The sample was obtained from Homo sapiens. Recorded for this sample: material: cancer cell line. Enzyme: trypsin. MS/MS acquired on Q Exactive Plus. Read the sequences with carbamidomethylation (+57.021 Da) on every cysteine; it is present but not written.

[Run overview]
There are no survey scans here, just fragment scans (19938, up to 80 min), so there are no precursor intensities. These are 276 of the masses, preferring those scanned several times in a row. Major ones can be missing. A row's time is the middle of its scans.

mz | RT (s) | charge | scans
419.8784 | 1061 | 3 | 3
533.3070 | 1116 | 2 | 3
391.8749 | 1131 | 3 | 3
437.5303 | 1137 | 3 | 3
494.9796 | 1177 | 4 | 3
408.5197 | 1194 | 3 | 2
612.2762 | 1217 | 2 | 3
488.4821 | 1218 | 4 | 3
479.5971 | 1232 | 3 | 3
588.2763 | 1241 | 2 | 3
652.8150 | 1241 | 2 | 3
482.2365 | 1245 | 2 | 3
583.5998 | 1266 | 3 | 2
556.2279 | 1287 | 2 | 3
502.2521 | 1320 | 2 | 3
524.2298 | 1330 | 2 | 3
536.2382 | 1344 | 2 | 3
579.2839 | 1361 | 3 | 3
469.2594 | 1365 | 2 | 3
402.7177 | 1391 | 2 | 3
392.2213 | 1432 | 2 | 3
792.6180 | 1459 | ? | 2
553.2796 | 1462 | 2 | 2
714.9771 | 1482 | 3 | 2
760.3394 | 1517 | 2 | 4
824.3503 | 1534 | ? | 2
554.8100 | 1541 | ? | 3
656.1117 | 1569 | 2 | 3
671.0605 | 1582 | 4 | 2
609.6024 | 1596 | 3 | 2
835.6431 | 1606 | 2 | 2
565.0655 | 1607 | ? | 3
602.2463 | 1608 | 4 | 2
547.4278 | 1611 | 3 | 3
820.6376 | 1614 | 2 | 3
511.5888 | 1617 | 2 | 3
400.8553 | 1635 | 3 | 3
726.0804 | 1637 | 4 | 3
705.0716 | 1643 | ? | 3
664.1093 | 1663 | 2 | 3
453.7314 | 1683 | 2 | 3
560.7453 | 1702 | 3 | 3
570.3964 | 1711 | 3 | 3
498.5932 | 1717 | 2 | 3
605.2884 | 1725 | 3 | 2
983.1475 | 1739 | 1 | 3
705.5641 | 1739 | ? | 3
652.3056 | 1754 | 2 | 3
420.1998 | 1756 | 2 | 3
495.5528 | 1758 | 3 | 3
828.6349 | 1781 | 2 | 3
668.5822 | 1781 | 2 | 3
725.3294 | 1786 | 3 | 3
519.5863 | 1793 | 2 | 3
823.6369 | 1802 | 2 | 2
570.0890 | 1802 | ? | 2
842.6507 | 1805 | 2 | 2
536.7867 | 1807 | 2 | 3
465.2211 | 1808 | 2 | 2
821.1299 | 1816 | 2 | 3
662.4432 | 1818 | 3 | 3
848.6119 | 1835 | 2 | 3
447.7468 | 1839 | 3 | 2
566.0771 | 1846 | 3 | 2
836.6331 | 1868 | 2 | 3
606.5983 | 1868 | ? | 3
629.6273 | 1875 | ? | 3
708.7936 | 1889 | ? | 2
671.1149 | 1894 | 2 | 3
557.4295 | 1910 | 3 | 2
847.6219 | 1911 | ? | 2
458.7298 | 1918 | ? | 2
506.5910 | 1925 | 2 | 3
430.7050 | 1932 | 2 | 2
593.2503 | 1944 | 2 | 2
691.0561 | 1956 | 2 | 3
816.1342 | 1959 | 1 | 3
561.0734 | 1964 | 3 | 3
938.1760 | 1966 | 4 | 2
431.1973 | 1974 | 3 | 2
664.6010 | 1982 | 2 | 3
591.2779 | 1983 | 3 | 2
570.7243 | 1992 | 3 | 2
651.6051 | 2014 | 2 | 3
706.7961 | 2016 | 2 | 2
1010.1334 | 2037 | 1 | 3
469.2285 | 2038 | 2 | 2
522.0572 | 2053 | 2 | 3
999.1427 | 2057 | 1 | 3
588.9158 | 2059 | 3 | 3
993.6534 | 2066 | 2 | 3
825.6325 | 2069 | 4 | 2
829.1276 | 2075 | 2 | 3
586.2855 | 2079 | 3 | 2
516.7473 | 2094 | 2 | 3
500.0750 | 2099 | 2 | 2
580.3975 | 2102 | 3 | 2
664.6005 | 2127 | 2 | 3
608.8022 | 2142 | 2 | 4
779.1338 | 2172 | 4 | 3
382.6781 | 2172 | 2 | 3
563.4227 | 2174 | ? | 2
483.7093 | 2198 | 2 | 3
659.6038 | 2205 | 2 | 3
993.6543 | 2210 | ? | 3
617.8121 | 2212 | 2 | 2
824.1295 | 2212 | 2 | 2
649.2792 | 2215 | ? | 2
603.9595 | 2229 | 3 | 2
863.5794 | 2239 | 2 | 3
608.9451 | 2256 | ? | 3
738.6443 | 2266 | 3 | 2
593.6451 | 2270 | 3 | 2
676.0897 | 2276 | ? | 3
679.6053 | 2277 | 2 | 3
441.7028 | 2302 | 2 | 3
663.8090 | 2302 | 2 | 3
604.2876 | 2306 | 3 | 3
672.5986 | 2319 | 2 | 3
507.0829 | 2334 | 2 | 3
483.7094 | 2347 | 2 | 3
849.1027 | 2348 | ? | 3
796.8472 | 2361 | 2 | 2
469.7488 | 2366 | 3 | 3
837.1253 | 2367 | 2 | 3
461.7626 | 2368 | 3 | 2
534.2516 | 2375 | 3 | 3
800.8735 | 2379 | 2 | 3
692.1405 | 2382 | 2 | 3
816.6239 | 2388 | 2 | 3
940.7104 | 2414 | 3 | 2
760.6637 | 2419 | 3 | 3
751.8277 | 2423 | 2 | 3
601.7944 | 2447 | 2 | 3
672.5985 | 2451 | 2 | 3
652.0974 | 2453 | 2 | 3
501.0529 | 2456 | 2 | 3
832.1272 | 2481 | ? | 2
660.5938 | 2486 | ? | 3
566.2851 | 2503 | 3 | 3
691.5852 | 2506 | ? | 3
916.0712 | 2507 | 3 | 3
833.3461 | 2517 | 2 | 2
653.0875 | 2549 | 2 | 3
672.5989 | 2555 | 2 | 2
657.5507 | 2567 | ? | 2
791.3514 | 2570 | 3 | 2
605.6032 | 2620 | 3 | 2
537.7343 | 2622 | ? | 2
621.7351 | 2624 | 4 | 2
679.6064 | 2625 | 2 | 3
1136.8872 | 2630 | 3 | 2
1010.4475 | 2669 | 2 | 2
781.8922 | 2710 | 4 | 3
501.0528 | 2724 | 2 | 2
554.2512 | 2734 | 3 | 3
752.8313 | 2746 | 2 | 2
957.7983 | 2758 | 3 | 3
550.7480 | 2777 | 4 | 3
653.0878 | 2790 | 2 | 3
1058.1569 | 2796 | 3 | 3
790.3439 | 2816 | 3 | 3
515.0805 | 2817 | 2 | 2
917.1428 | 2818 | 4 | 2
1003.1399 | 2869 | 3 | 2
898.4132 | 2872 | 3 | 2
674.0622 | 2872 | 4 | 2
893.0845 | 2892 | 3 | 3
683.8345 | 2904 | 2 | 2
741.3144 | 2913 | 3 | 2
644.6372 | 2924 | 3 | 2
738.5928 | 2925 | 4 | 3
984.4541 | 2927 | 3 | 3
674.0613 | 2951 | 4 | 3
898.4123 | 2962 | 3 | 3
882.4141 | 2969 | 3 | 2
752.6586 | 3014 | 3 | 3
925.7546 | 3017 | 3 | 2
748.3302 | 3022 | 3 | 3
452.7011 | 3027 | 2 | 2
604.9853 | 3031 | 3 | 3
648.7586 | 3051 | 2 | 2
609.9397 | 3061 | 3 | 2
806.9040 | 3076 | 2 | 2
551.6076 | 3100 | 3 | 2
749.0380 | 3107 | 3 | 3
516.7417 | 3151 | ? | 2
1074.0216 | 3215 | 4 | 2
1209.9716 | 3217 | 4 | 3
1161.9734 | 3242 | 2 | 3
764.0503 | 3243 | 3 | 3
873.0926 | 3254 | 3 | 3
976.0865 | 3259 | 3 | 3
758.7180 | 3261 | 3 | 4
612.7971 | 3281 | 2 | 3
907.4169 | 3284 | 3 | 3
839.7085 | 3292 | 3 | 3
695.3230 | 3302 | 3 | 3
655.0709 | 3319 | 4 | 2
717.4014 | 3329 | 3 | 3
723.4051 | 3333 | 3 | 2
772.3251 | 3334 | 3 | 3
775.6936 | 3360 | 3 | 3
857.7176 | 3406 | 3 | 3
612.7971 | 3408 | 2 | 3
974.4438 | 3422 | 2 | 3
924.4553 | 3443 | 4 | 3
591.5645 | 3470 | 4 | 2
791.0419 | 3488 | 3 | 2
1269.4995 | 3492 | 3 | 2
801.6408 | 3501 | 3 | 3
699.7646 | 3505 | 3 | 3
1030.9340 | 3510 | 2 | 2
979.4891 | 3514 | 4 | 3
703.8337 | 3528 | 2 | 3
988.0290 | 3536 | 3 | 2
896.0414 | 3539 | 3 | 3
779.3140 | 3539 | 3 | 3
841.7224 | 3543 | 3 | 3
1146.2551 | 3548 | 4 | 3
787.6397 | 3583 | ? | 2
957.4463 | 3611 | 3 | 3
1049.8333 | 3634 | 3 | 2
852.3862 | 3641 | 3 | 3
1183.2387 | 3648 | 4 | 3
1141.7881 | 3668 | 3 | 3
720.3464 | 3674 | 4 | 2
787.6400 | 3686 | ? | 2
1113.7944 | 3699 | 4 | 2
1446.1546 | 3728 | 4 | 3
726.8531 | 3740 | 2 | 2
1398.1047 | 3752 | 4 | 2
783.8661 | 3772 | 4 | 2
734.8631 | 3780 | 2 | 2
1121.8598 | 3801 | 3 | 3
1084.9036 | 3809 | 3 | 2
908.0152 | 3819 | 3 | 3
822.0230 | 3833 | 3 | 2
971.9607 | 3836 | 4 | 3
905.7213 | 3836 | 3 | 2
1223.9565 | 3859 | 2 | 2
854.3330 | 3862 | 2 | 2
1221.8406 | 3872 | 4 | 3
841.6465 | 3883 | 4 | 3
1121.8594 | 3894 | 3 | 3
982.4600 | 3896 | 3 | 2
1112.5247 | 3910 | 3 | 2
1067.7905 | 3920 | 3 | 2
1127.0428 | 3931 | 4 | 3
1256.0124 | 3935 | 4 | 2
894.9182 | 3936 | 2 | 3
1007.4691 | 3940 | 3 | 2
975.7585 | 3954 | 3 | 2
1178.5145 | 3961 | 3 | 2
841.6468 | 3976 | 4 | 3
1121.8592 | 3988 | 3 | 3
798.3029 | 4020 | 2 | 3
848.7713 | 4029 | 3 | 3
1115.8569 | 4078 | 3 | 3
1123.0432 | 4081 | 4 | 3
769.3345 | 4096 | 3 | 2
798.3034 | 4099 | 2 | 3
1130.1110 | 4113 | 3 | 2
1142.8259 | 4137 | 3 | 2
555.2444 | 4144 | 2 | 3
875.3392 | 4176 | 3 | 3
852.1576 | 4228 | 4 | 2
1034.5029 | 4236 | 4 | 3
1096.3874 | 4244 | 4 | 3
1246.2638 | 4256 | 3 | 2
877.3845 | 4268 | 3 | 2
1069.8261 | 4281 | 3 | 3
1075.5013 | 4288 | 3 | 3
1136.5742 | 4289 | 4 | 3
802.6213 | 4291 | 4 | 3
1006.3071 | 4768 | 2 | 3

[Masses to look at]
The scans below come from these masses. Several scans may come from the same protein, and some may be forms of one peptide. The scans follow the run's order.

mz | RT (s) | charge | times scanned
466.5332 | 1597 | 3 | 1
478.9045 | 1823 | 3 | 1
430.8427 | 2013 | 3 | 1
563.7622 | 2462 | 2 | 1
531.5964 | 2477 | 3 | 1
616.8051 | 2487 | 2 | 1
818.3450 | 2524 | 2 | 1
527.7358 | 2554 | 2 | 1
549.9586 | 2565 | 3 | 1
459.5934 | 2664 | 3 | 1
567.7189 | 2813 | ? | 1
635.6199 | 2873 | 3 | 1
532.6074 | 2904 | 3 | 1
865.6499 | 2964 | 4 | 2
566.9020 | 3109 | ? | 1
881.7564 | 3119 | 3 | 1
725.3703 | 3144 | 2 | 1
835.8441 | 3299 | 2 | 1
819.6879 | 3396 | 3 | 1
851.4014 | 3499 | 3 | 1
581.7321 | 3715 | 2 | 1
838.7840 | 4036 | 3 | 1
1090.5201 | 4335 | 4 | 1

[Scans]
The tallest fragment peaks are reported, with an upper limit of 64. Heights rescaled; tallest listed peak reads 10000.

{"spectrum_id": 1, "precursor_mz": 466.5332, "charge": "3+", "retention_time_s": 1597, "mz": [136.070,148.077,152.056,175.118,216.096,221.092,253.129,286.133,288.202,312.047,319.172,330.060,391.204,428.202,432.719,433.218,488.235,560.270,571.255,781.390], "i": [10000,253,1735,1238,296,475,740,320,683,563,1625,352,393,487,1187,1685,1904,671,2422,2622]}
What each peak is: 175.12 y1 +R, 319.17 y3 +GS, 571.26 y5 +HD, 286.13 y5(2+), 781.39 y7 +PL, 391.20 y7(2+), 221.09 b2 +YG, 432.72 y8-H3PO4(2+)
Sequences that fit:
* YGSQT(+79.97)PLHDGSR [0.75]

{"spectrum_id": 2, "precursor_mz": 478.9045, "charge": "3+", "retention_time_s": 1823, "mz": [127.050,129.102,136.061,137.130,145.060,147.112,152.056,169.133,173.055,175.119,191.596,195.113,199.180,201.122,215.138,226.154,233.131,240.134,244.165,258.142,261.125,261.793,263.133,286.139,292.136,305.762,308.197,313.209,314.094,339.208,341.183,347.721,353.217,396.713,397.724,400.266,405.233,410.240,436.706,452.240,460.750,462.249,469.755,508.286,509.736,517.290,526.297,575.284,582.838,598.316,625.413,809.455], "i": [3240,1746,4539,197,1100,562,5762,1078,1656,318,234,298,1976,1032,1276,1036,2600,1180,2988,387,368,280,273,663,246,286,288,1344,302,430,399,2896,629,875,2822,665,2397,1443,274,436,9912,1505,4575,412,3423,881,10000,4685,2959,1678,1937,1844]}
What each peak is: 147.11 y1 +K, 244.17 y2 +P, 400.27 y3 +R, 625.41 y5 +PK, 313.21 y5(2+), 396.71 y6(2+) +S(+79.97), 575.28 y9(2+) +LED, 173.06 b2 +GD, 286.14 b3 +L, 129.10 y1-H2O, 226.15 y2-H2O, 347.72 y6-H3PO4(2+), 809.46 y7-H3PO4, 405.23 y7-H3PO4(2+), 469.76 y8-H3PO4(2+), 509.74 y8-H2O(2+), 526.30 y9-H3PO4(2+), 582.84 y10-H3PO4(2+), 145.06 a2, 258.14 a3
Sequences that fit:
* GDLLEDS(+79.97)PKRPK [0.99]

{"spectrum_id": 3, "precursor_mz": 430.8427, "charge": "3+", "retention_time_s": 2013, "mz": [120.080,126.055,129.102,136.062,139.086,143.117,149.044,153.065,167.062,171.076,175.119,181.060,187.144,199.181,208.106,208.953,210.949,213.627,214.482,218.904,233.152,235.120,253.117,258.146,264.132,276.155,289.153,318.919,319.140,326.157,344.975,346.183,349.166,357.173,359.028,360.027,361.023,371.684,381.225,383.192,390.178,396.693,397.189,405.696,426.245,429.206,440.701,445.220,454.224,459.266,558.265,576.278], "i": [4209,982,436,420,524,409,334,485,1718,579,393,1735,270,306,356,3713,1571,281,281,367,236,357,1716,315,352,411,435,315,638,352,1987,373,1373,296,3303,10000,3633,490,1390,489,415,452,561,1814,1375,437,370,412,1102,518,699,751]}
What each peak is: 253.12 y2 +SF, 390.18 y3 +H, 576.28 y5 +SV, 357.17 y6(2+) +H, 405.70 y7(2+) +P, 454.22 y8(2+) +P, 558.27 y5-H2O, 396.69 y7-H2O(2+), 445.22 y8-H2O(2+), 120.08 immonium F
Sequences that fit:
* ESS(+79.97)PPHSVHSF [0.75]
* ES(+79.97)SPPHSVHSF [0.25]
The doubt is over which residue is modified.

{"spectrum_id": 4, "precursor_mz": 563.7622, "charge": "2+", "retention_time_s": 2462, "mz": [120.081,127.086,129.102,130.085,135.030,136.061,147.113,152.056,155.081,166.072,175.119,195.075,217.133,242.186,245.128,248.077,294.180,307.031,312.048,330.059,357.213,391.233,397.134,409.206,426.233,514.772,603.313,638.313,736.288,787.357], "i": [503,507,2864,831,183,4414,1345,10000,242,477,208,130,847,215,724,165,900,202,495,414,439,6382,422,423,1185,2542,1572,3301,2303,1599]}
What each peak is: 147.11 y1 +K, 294.18 y2 +F, 391.23 y3 +P, 603.31 y5 +PD, 242.19 b2 +KL, 357.21 b3 +D, 736.29 b6 +S(+79.97)PD, 129.10 y1-H2O, 130.09 y1-NH3, 787.36 y7-H3PO4, 426.23 b4-H3PO4, 638.31 b6-H3PO4, 514.77 prec-H3PO4(2+), 217.13 PF-CO internal, 245.13 PF internal, 120.08 immonium F
Sequences that fit:
* KLDS(+79.97)PDPFK [0.99]

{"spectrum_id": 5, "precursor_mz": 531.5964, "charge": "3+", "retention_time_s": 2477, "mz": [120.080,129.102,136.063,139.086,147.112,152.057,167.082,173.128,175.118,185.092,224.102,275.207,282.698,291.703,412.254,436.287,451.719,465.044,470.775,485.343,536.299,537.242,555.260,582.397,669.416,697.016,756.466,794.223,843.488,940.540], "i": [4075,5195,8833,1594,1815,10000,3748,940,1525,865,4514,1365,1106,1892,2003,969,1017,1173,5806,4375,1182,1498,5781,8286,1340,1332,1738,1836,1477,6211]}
What each peak is: 147.11 y1 +K, 275.21 y2 +K, 485.34 y4 +PI, 582.40 y5 +P, 291.70 y5(2+), 756.47 y7 +SS, 843.49 y8 +S, 940.54 y9 +P, 470.78 y9(2+), 536.30 y10(2+) +M, 129.10 y1-H2O, 167.08 b2-H3PO4, 224.10 b3-H3PO4, 555.26 b6-H3PO4, 185.09 PS internal
Sequences that fit:
* S(+79.97)PGLSMPSSSPPIKK [0.95]

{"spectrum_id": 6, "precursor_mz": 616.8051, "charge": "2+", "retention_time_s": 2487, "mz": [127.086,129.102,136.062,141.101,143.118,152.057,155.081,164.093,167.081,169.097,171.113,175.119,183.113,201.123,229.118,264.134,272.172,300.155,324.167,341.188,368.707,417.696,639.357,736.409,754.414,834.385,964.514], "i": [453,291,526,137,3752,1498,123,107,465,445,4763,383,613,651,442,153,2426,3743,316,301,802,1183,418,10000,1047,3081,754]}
What each peak is: 175.12 y1 +R, 272.17 y2 +P, 834.39 y7, 417.70 y7(2+), 171.11 b2 +AV, 300.16 b3 +E, 639.36 y6-H3PO4, 736.41 y7-H3PO4, 368.71 y7-H3PO4(2+), 964.51 y9-H3PO4, 143.12 a2, 141.10 PA-CO internal, 169.10 PA internal, 201.12 VE-CO internal, 229.12 VE internal
Sequences that fit:
* AVEVPAVQS(+79.97)PR [0.99]

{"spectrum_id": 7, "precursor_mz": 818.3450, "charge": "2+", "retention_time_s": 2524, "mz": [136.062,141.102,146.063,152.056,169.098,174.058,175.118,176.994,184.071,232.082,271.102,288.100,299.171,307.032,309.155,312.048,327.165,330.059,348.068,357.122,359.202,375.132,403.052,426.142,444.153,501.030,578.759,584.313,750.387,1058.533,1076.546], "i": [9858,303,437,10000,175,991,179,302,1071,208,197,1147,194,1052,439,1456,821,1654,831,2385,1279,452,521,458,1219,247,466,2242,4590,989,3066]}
What each peak is: 175.12 y1 +R, 359.20 y3 +PS, 584.31 y5 +PQ, 174.06 b1 +(+42.01)-M, 288.10 b2 +N, 375.13 b3 +S, 750.39 y7-H3PO4, 1076.55 y11-H3PO4, 578.76 y11-H2O(2+), 357.12 b3-H2O, 444.15 b4-H2O, 146.06 a1, 327.17 PAGT internal
Sequences that fit:
* (+42.01)-MNSSPAGTPS(+79.97)PQPSR [0.98]

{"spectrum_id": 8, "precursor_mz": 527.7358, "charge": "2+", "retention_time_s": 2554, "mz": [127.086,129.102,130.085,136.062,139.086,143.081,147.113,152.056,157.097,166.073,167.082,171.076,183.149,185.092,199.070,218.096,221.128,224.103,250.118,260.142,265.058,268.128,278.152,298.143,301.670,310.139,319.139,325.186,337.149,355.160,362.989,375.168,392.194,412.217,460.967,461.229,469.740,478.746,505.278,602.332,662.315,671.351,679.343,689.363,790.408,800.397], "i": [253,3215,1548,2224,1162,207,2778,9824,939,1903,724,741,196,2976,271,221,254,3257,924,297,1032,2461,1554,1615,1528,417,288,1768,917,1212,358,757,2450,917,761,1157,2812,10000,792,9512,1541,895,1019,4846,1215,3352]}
What each peak is: 147.11 y1 +K, 278.15 y2 +M, 392.19 y3 +N, 505.28 y4 +L, 602.33 y5 +P, 301.67 y5(2+), 689.36 y6 +S, 790.41 y7 +T, 265.06 b2 +S(+79.97)P, 129.10 y1-H2O, 130.09 y1-NH3, 260.14 y2-H2O, 375.17 y3-NH3, 671.35 y6-H2O, 167.08 b2-H3PO4, 268.13 b3-H3PO4, 355.16 b4-H3PO4, 679.34 b7-H3PO4, 478.75 prec-H3PO4(2+), 157.10 SP-CO internal, 185.09 SP internal, 325.19 PLN internal, 412.22 SPLN internal
Sequences that fit:
* S(+79.97)PTSPLNMK [0.99]

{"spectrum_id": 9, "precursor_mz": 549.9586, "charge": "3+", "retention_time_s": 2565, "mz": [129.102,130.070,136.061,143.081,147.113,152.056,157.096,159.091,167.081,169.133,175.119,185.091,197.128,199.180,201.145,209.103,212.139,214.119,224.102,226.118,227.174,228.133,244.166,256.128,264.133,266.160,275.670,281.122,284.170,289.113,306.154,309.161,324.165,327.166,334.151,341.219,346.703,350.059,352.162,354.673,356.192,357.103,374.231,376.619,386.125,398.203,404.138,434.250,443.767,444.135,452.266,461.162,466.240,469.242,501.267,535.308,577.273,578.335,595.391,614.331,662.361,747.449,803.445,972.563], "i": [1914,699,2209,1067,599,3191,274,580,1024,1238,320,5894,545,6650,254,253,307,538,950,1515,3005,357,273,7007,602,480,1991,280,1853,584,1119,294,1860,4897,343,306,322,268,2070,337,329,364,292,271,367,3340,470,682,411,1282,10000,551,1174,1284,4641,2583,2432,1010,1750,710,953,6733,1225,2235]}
What each peak is: 147.11 y1 +K, 284.17 y2 +H, 452.27 y4 +PA, 747.45 y7 +PVV, 374.23 y7(2+), 972.56 y9 +PQ, 535.31 y10(2+) +P, 227.17 b2 +LL, 129.10 y1-H2O, 266.16 y2-H2O, 434.25 y4-H2O, 662.36 y14-H3PO4(2+), 578.34 b7-H3PO4, 803.45 b9-H3PO4, 199.18 a2, 306.15 PAH internal
Sequences that fit:
* LLAGGS(+79.97)PPQPVVPAHK [0.90]

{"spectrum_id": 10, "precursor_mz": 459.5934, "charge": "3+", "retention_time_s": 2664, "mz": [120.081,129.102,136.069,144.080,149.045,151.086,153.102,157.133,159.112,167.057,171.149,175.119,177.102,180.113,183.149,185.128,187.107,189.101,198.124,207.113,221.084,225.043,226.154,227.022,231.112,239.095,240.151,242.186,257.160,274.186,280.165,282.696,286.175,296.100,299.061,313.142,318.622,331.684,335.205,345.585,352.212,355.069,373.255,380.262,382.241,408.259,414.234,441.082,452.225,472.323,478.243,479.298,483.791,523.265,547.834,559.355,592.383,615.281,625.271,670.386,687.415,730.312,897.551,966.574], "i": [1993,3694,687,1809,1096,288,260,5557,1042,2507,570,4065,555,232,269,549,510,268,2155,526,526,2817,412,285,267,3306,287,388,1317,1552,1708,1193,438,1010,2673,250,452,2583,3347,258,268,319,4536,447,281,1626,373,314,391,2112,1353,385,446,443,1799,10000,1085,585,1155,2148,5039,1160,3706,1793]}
What each peak is: 175.12 y1 +R, 274.19 y2 +V, 373.26 y3 +V, 472.32 y4 +V, 559.36 y5 +S, 687.42 y6 +Q, 897.55 y8 +PL, 185.13 b2 +AL, 257.16 y2-NH3, 670.39 y6-NH3, 335.21 y6-H2O(2+), 966.57 y9-H3PO4, 483.79 y9-H3PO4(2+), 547.83 y10-H3PO4(2+), 382.24 b4-H3PO4, 479.30 b5-H3PO4, 240.15 b5-H3PO4(2+), 592.38 b6-H3PO4, 157.13 a2, 159.11 SV-CO internal, 187.11 SV internal, 242.19 LK internal, 286.18 SVV internal, 296.10 KS(+79.97) internal, 414.23 QSVV internal
Sequences that fit:
* ALKS(+79.97)PLQSVVVR [0.99]

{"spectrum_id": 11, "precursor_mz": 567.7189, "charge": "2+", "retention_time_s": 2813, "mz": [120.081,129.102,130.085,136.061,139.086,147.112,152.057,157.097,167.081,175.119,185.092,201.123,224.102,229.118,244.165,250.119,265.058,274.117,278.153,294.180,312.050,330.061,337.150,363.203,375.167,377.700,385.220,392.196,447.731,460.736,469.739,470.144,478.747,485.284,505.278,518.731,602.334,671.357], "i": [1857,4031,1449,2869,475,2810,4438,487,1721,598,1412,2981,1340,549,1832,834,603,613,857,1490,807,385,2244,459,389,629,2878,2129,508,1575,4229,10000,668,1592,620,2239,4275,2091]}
Against scan 8, the neutral mass is about 79.97 Da heavier. Shared peaks include that scan's b2, y1, y2, y3, y4 and y5.
What each peak is: 147.11 y1 +K, 278.15 y2 +M, 392.20 y3 +N, 505.28 y4 +L, 602.33 y5 +P, 265.06 b2 +S(+79.97)P, 129.10 y1-H2O, 130.09 y1-NH3, 375.17 y3-NH3, 671.36 y6-H3PO4, 167.08 b2-H3PO4, 518.73 prec-H3PO4(2+)
Sequences that fit:
* S(+79.97)PTS(+79.97)PLNMK [0.95]

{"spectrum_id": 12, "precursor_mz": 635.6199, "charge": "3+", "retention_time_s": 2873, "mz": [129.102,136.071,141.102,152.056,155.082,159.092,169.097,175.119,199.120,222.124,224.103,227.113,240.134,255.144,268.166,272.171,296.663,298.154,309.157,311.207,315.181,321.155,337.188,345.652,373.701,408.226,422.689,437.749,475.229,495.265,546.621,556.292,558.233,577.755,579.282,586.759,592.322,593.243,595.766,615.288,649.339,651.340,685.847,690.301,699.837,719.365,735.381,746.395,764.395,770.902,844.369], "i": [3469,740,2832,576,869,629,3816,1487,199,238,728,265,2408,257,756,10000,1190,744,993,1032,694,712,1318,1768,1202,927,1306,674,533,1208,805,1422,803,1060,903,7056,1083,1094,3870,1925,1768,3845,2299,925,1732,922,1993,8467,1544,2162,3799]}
What each peak is: 175.12 y1 +R, 593.24 y5, 690.30 y6 +P, 345.65 y6(2+), 844.37 y8 +PG, 422.69 y8(2+), 495.27 y5-H3PO4, 592.32 y6-H3PO4, 296.66 y6-H3PO4(2+), 649.34 y7-H3PO4, 746.40 y8-H3PO4, 373.70 y8-H3PO4(2+), 155.08 b2-H2O, 240.13 AAP internal
Sequences that fit:
* TASPAPHAAPCPGPPPGS(+79.97)R [0.90]

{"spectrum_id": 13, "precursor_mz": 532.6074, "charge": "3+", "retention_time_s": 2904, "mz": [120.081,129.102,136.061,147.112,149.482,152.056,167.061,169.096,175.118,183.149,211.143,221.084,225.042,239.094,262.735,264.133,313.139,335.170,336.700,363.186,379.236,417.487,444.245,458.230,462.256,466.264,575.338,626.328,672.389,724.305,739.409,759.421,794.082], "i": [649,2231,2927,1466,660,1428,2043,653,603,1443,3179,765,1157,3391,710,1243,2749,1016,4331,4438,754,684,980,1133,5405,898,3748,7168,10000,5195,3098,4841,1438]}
What each peak is: 147.11 y1 +K, 363.19 y3 +SE, 462.26 y4 +V, 575.34 y5 +L, 672.39 y6 +P, 336.70 y6(2+), 759.42 y7 +S, 724.31 b6, 129.10 y1-H2O, 444.25 y4-H2O, 221.08 b3-H2O(2+), 626.33 b6-H3PO4, 739.41 b7-H3PO4, 169.10 PA internal, 183.15 PL-CO internal, 211.14 PL internal, 379.24 PPAI internal, 466.26 PPAIS internal
Sequences that fit:
* KYS(+79.97)PPAISPLVSEK [0.99]

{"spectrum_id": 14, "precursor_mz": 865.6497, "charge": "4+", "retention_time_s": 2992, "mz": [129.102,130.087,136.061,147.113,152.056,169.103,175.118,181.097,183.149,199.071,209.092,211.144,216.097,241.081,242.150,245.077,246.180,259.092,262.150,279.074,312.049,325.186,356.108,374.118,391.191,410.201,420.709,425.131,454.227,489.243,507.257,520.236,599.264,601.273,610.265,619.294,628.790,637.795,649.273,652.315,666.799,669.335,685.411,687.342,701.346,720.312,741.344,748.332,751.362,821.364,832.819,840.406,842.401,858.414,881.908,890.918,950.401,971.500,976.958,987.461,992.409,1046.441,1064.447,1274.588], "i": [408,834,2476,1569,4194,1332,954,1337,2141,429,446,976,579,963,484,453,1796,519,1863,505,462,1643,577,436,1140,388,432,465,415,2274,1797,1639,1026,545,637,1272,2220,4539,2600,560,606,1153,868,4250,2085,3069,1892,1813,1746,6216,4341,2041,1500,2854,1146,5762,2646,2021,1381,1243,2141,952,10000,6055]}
What each peak is: 175.12 y1 +R, 262.15 y2 +S, 391.19 y3 +E, 520.24 y4 +E, 649.27 y5 +E, 720.31 y6 +A, 821.36 y7 +T, 950.40 y8 +E, 1064.45 y9 +N, 1274.59 y11 +PL, 637.80 y11(2+), 842.40 y15(2+), 890.92 y16(2+) +P, 858.41 b9, 971.50 b10 +I, 1046.44 y9-H2O, 628.79 y11-H2O(2+), 881.91 y16-H2O(2+), 741.34 b8-H2O, 840.41 b9-H2O, 183.15 PL-CO internal, 211.14 PL internal, 216.10 QS internal, 241.08 EE-H2O internal, 242.15 IQ internal, 259.09 EE internal, 279.07 PT(+79.97) internal, 325.19 PLN internal, 410.20 PPSQ internal, 454.23 PLNE internal, 507.26 PPPSQ internal
Sequences that fit:
* APVSSTESVIQSNTPT(+79.97)PPPSQPLNETAEEESR [0.40]
* APVSSTESVIQSNT(+79.97)PTPPPSQPLNETAEEESR [0.35]
* APVSSTESVIQS(+79.97)NTPTPPPSQPLNETAEEESR [0.10]
The doubt is over which residue is modified.

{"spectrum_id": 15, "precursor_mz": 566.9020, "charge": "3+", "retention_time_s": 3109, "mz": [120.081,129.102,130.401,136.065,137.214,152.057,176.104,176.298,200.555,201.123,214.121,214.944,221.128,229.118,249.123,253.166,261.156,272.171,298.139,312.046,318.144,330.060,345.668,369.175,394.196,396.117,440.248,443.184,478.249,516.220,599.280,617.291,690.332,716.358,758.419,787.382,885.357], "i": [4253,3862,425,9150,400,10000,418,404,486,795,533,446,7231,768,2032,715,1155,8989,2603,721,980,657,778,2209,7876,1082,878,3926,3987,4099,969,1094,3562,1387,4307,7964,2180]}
What each peak is: 272.17 y2 +PR, 885.36 y7, 443.18 y7(2+), 249.12 b2 +TF, 478.25 y4-H3PO4, 690.33 y6-H3PO4, 345.67 y6-H3PO4(2+), 787.38 y7-H3PO4, 394.20 y7-H3PO4(2+), 318.14 b3-H3PO4, 617.29 b6-H3PO4, 716.36 b7-H3PO4, 221.13 a2, 201.12 LD-CO internal, 229.12 LD internal, 396.12 S(+79.97)LD internal, 120.08 immonium F
Sequences that fit:
* TFS(+79.97)LDAVPPDHS(+79.97)PR [0.95]

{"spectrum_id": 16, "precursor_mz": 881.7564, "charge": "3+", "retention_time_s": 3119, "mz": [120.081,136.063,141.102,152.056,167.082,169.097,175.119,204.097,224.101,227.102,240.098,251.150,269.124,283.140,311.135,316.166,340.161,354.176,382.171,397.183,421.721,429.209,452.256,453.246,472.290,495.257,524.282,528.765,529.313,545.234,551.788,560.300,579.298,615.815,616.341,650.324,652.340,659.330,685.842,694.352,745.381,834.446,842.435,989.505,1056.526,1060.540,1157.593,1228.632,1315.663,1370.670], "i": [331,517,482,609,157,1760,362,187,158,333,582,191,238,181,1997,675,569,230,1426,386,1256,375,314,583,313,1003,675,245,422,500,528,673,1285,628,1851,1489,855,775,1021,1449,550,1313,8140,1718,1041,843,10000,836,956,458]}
What each peak is: none
Sequences that fit: none found

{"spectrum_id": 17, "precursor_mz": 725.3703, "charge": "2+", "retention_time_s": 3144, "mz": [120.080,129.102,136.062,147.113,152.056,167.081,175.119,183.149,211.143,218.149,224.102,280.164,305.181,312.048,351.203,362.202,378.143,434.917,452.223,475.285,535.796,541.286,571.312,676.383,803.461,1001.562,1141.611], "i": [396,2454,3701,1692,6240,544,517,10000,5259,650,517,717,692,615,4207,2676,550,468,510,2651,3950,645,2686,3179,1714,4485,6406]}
What each peak is: 147.11 y1 +K, 218.15 y2 +A, 305.18 y3 +S, 362.20 y4 +G, 475.29 y5 +L, 803.46 y8 +NTL, 1001.56 y10 +PT, 211.14 b2 +PL, 129.10 y1-H2O, 535.80 y11-H3PO4(2+), 1141.61 y12-H3PO4, 571.31 y12-H3PO4(2+), 351.20 b4-H3PO4, 183.15 a2, 676.38 prec-H3PO4(2+)
Sequences that fit:
* PLAS(+79.97)PTNTLLGSAK [0.99]

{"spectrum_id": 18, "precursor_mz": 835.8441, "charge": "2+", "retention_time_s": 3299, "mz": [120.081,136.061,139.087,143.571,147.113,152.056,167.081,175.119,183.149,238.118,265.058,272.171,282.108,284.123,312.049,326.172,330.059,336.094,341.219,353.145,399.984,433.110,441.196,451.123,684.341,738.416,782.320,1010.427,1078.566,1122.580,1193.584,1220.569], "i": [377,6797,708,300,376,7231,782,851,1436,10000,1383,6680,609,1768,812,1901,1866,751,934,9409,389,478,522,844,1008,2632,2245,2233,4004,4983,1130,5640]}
What each peak is: 175.12 y1 +R, 272.17 y2 +P, 782.32 y7, 1010.43 y9 +DL, 1220.57 y11 +PI, 265.06 b2 +S(+79.97)P, 336.09 b3 +A, 451.12 b4 +D, 684.34 y7-H3PO4, 1122.58 y11-H3PO4, 167.08 b2-H3PO4, 238.12 b3-H3PO4, 353.15 b4-H3PO4, 433.11 b4-H2O, 284.12 PAD internal, 326.17 DPI internal, 441.20 DPID internal
Sequences that fit:
* S(+79.97)PADPIDLGGQTS(+79.97)PR [0.95]

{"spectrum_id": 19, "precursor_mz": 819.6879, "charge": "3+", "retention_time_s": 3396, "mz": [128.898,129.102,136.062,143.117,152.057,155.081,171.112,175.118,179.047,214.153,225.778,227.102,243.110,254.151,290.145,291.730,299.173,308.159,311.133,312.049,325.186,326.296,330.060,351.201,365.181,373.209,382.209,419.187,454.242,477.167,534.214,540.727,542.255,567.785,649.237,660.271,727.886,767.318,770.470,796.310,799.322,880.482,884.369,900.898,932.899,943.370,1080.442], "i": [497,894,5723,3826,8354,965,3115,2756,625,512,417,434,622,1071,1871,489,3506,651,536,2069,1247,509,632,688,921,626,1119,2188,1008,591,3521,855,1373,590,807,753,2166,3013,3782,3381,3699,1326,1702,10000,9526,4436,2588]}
What each peak is: 175.12 y1 +R, 290.15 y2 +D, 419.19 y3 +E, 534.21 y4 +D, 649.24 y5 +D, 796.31 y6 +F, 943.37 y7 +F, 1080.44 y8 +H, 540.73 y8(2+), 799.32 y13(2+), 884.37 y15(2+) +GI, 932.90 y16(2+) +P, 171.11 b2 +GL, 299.17 b3 +Q, 660.27 y10-NH3(2+), 767.32 y13-CH4SO(2+), 900.90 y16-CH4SO(2+), 143.12 a2, 155.08 PG internal, 325.19 PGIG internal, 382.21 PGIGG internal
Sequences that fit:
* GLQLT(+79.97)PGIGGM(+15.99)QQHFFDDEDR [0.99]

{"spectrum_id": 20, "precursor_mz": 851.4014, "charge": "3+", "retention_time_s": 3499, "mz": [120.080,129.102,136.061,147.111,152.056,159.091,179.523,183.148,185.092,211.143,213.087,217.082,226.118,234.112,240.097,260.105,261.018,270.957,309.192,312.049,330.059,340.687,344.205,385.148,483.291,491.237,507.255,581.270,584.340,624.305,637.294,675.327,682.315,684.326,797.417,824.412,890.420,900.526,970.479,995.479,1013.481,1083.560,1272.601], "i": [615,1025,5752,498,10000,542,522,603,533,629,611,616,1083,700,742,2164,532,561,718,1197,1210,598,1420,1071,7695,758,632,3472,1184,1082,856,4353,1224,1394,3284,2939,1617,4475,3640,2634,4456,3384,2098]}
What each peak is: 147.11 y1 +K, 385.15 y3 +S(+79.97)A, 581.27 y5 +PV, 682.32 y6 +T, 684.33 b7, 797.42 b8 +L, 1013.48 b10 +SE, 507.26 b10(2+), 1272.60 b12 +MQ, 129.10 y1-H2O, 483.29 y5-H3PO4, 584.34 y6-H3PO4, 970.48 y9-H3PO4, 1083.56 y10-H3PO4, 995.48 b10-H2O, 217.08 SE internal, 260.11 MQ internal
Sequences that fit:
* SSVSHSVLSEMQVIEQETPVS(+79.97)AK [0.90]

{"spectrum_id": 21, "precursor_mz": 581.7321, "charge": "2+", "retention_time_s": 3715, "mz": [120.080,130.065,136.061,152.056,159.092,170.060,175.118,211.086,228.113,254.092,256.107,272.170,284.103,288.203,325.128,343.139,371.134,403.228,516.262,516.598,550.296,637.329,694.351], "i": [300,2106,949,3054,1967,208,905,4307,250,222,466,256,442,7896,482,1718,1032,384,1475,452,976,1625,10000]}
What each peak is: 175.12 y1 +R, 288.20 y2 +L, 403.23 y3 +D, 550.30 y4 +F, 637.33 y5 +S, 694.35 y6 +G, 371.13 b3-H3PO4, 120.08 immonium F, 159.09 immonium W
Sequences that fit:
* DS(+79.97)WGSFDLR [0.99]

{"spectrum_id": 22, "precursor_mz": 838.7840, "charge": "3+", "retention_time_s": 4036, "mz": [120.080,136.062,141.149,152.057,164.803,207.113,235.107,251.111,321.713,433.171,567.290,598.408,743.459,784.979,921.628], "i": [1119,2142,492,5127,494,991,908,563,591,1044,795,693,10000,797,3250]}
What each peak is: 598.41 y5, 921.63 y8 +PLL, 743.46 y14(2+), 235.11 b2 +SF, 784.98 y15-H3PO4(2+), 433.17 b4-H2O, 207.11 a2, 120.08 immonium F
Sequences that fit:
* SFDTVIGAGT(+79.97)PPGLAEPLLVVRPK [0.45]
* SFDT(+79.97)VIGAGTPPGLAEPLLVVRPK [0.10]
The doubt is over which residue is modified.

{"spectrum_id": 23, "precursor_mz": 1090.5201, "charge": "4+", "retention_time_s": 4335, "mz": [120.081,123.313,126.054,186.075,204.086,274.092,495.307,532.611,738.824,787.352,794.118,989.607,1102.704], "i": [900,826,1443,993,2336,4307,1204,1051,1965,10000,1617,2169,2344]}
What each peak is: 738.82 y12(2+), 787.35 y13(2+) +P, 989.61 b9, 495.31 b9(2+), 1102.70 b10 +L
Sequences that fit:
* RPAVLPLLELVGESGNNTSTDGS(+79.97)LPSTPPPAEEEEDELYR [0.10]
* RPAVLPLLELVGES(+79.97)GNNTSTDGSLPSTPPPAEEEEDELYR [0.10]
* RPAVLPLLELVGESGNNTS(+79.97)TDGSLPSTPPPAEEEEDELYR [0.10]
* RPAVLPLLELVGESGNNTSTDGSLPST(+79.97)PPPAEEEEDELYR [0.10]
The doubt is over which residue is modified.

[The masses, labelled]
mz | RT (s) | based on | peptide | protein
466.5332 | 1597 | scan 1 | YGSQT(+79.97)PLHDGSR (uncertain) | SUPT5H, if the peptide is right
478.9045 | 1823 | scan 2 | GDLLEDS(+79.97)PKRPK | HDGF
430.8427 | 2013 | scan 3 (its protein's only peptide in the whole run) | ESS(+79.97)PPHSVHSF (site uncertain) | ZIM2 (or a close relative) (rests on one peptide)
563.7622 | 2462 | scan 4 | KLDS(+79.97)PDPFK | EPS15
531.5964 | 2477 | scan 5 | S(+79.97)PGLSMPSSSPPIKK | KLF3
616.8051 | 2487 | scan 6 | AVEVPAVQS(+79.97)PR | CDCA5
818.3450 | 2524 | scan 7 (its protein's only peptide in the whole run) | (+42.01)-MNSSPAGTPS(+79.97)PQPSR | SGK2 (rests on one peptide)
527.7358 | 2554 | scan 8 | S(+79.97)PTSPLNMK | SMARCA1
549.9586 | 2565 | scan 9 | LLAGGS(+79.97)PPQPVVPAHK | NUP35
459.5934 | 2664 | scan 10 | ALKS(+79.97)PLQSVVVR | THRAP3
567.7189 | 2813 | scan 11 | S(+79.97)PTS(+79.97)PLNMK | SMARCA1
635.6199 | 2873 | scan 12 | TASPAPHAAPCPGPPPGS(+79.97)R | FBRSL1
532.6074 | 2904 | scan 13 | KYS(+79.97)PPAISPLVSEK | USP10
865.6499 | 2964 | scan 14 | APVSSTESVIQSNTPT(+79.97)PPPSQPLNETAEEESR (site uncertain) | EML4
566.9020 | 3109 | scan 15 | TFS(+79.97)LDAVPPDHS(+79.97)PR | RTKN
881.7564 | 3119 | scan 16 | not assigned | -
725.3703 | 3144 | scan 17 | PLAS(+79.97)PTNTLLGSAK | NUFIP2
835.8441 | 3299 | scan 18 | S(+79.97)PADPIDLGGQTS(+79.97)PR | SORBS3
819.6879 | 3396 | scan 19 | GLQLT(+79.97)PGIGGM(+15.99)QQHFFDDEDR | TPR
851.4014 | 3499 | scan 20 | SSVSHSVLSEMQVIEQETPVS(+79.97)AK | ARFGAP2
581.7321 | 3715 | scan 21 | DS(+79.97)WGSFDLR | NUFIP2
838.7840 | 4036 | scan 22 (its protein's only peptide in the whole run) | SFDTVIGAGT(+79.97)PPGLAEPLLVVRPK (only a guess) | PCNX3, if the peptide is right (rests on one peptide)
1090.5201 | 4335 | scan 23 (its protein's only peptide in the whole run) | RPAVLPLLELVGESGNNTSTDGS(+79.97)LPSTPPPAEEEEDELYR (only a guess) | MCL1, if the peptide is right (rests on one peptide)

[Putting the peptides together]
- Scans 17 and 21: 2 peptides of FMR1-interacting protein NUFIP2 (NUFIP2, Q7Z417). These scans cover residues 626-639 and 651-659 of its 695 residues.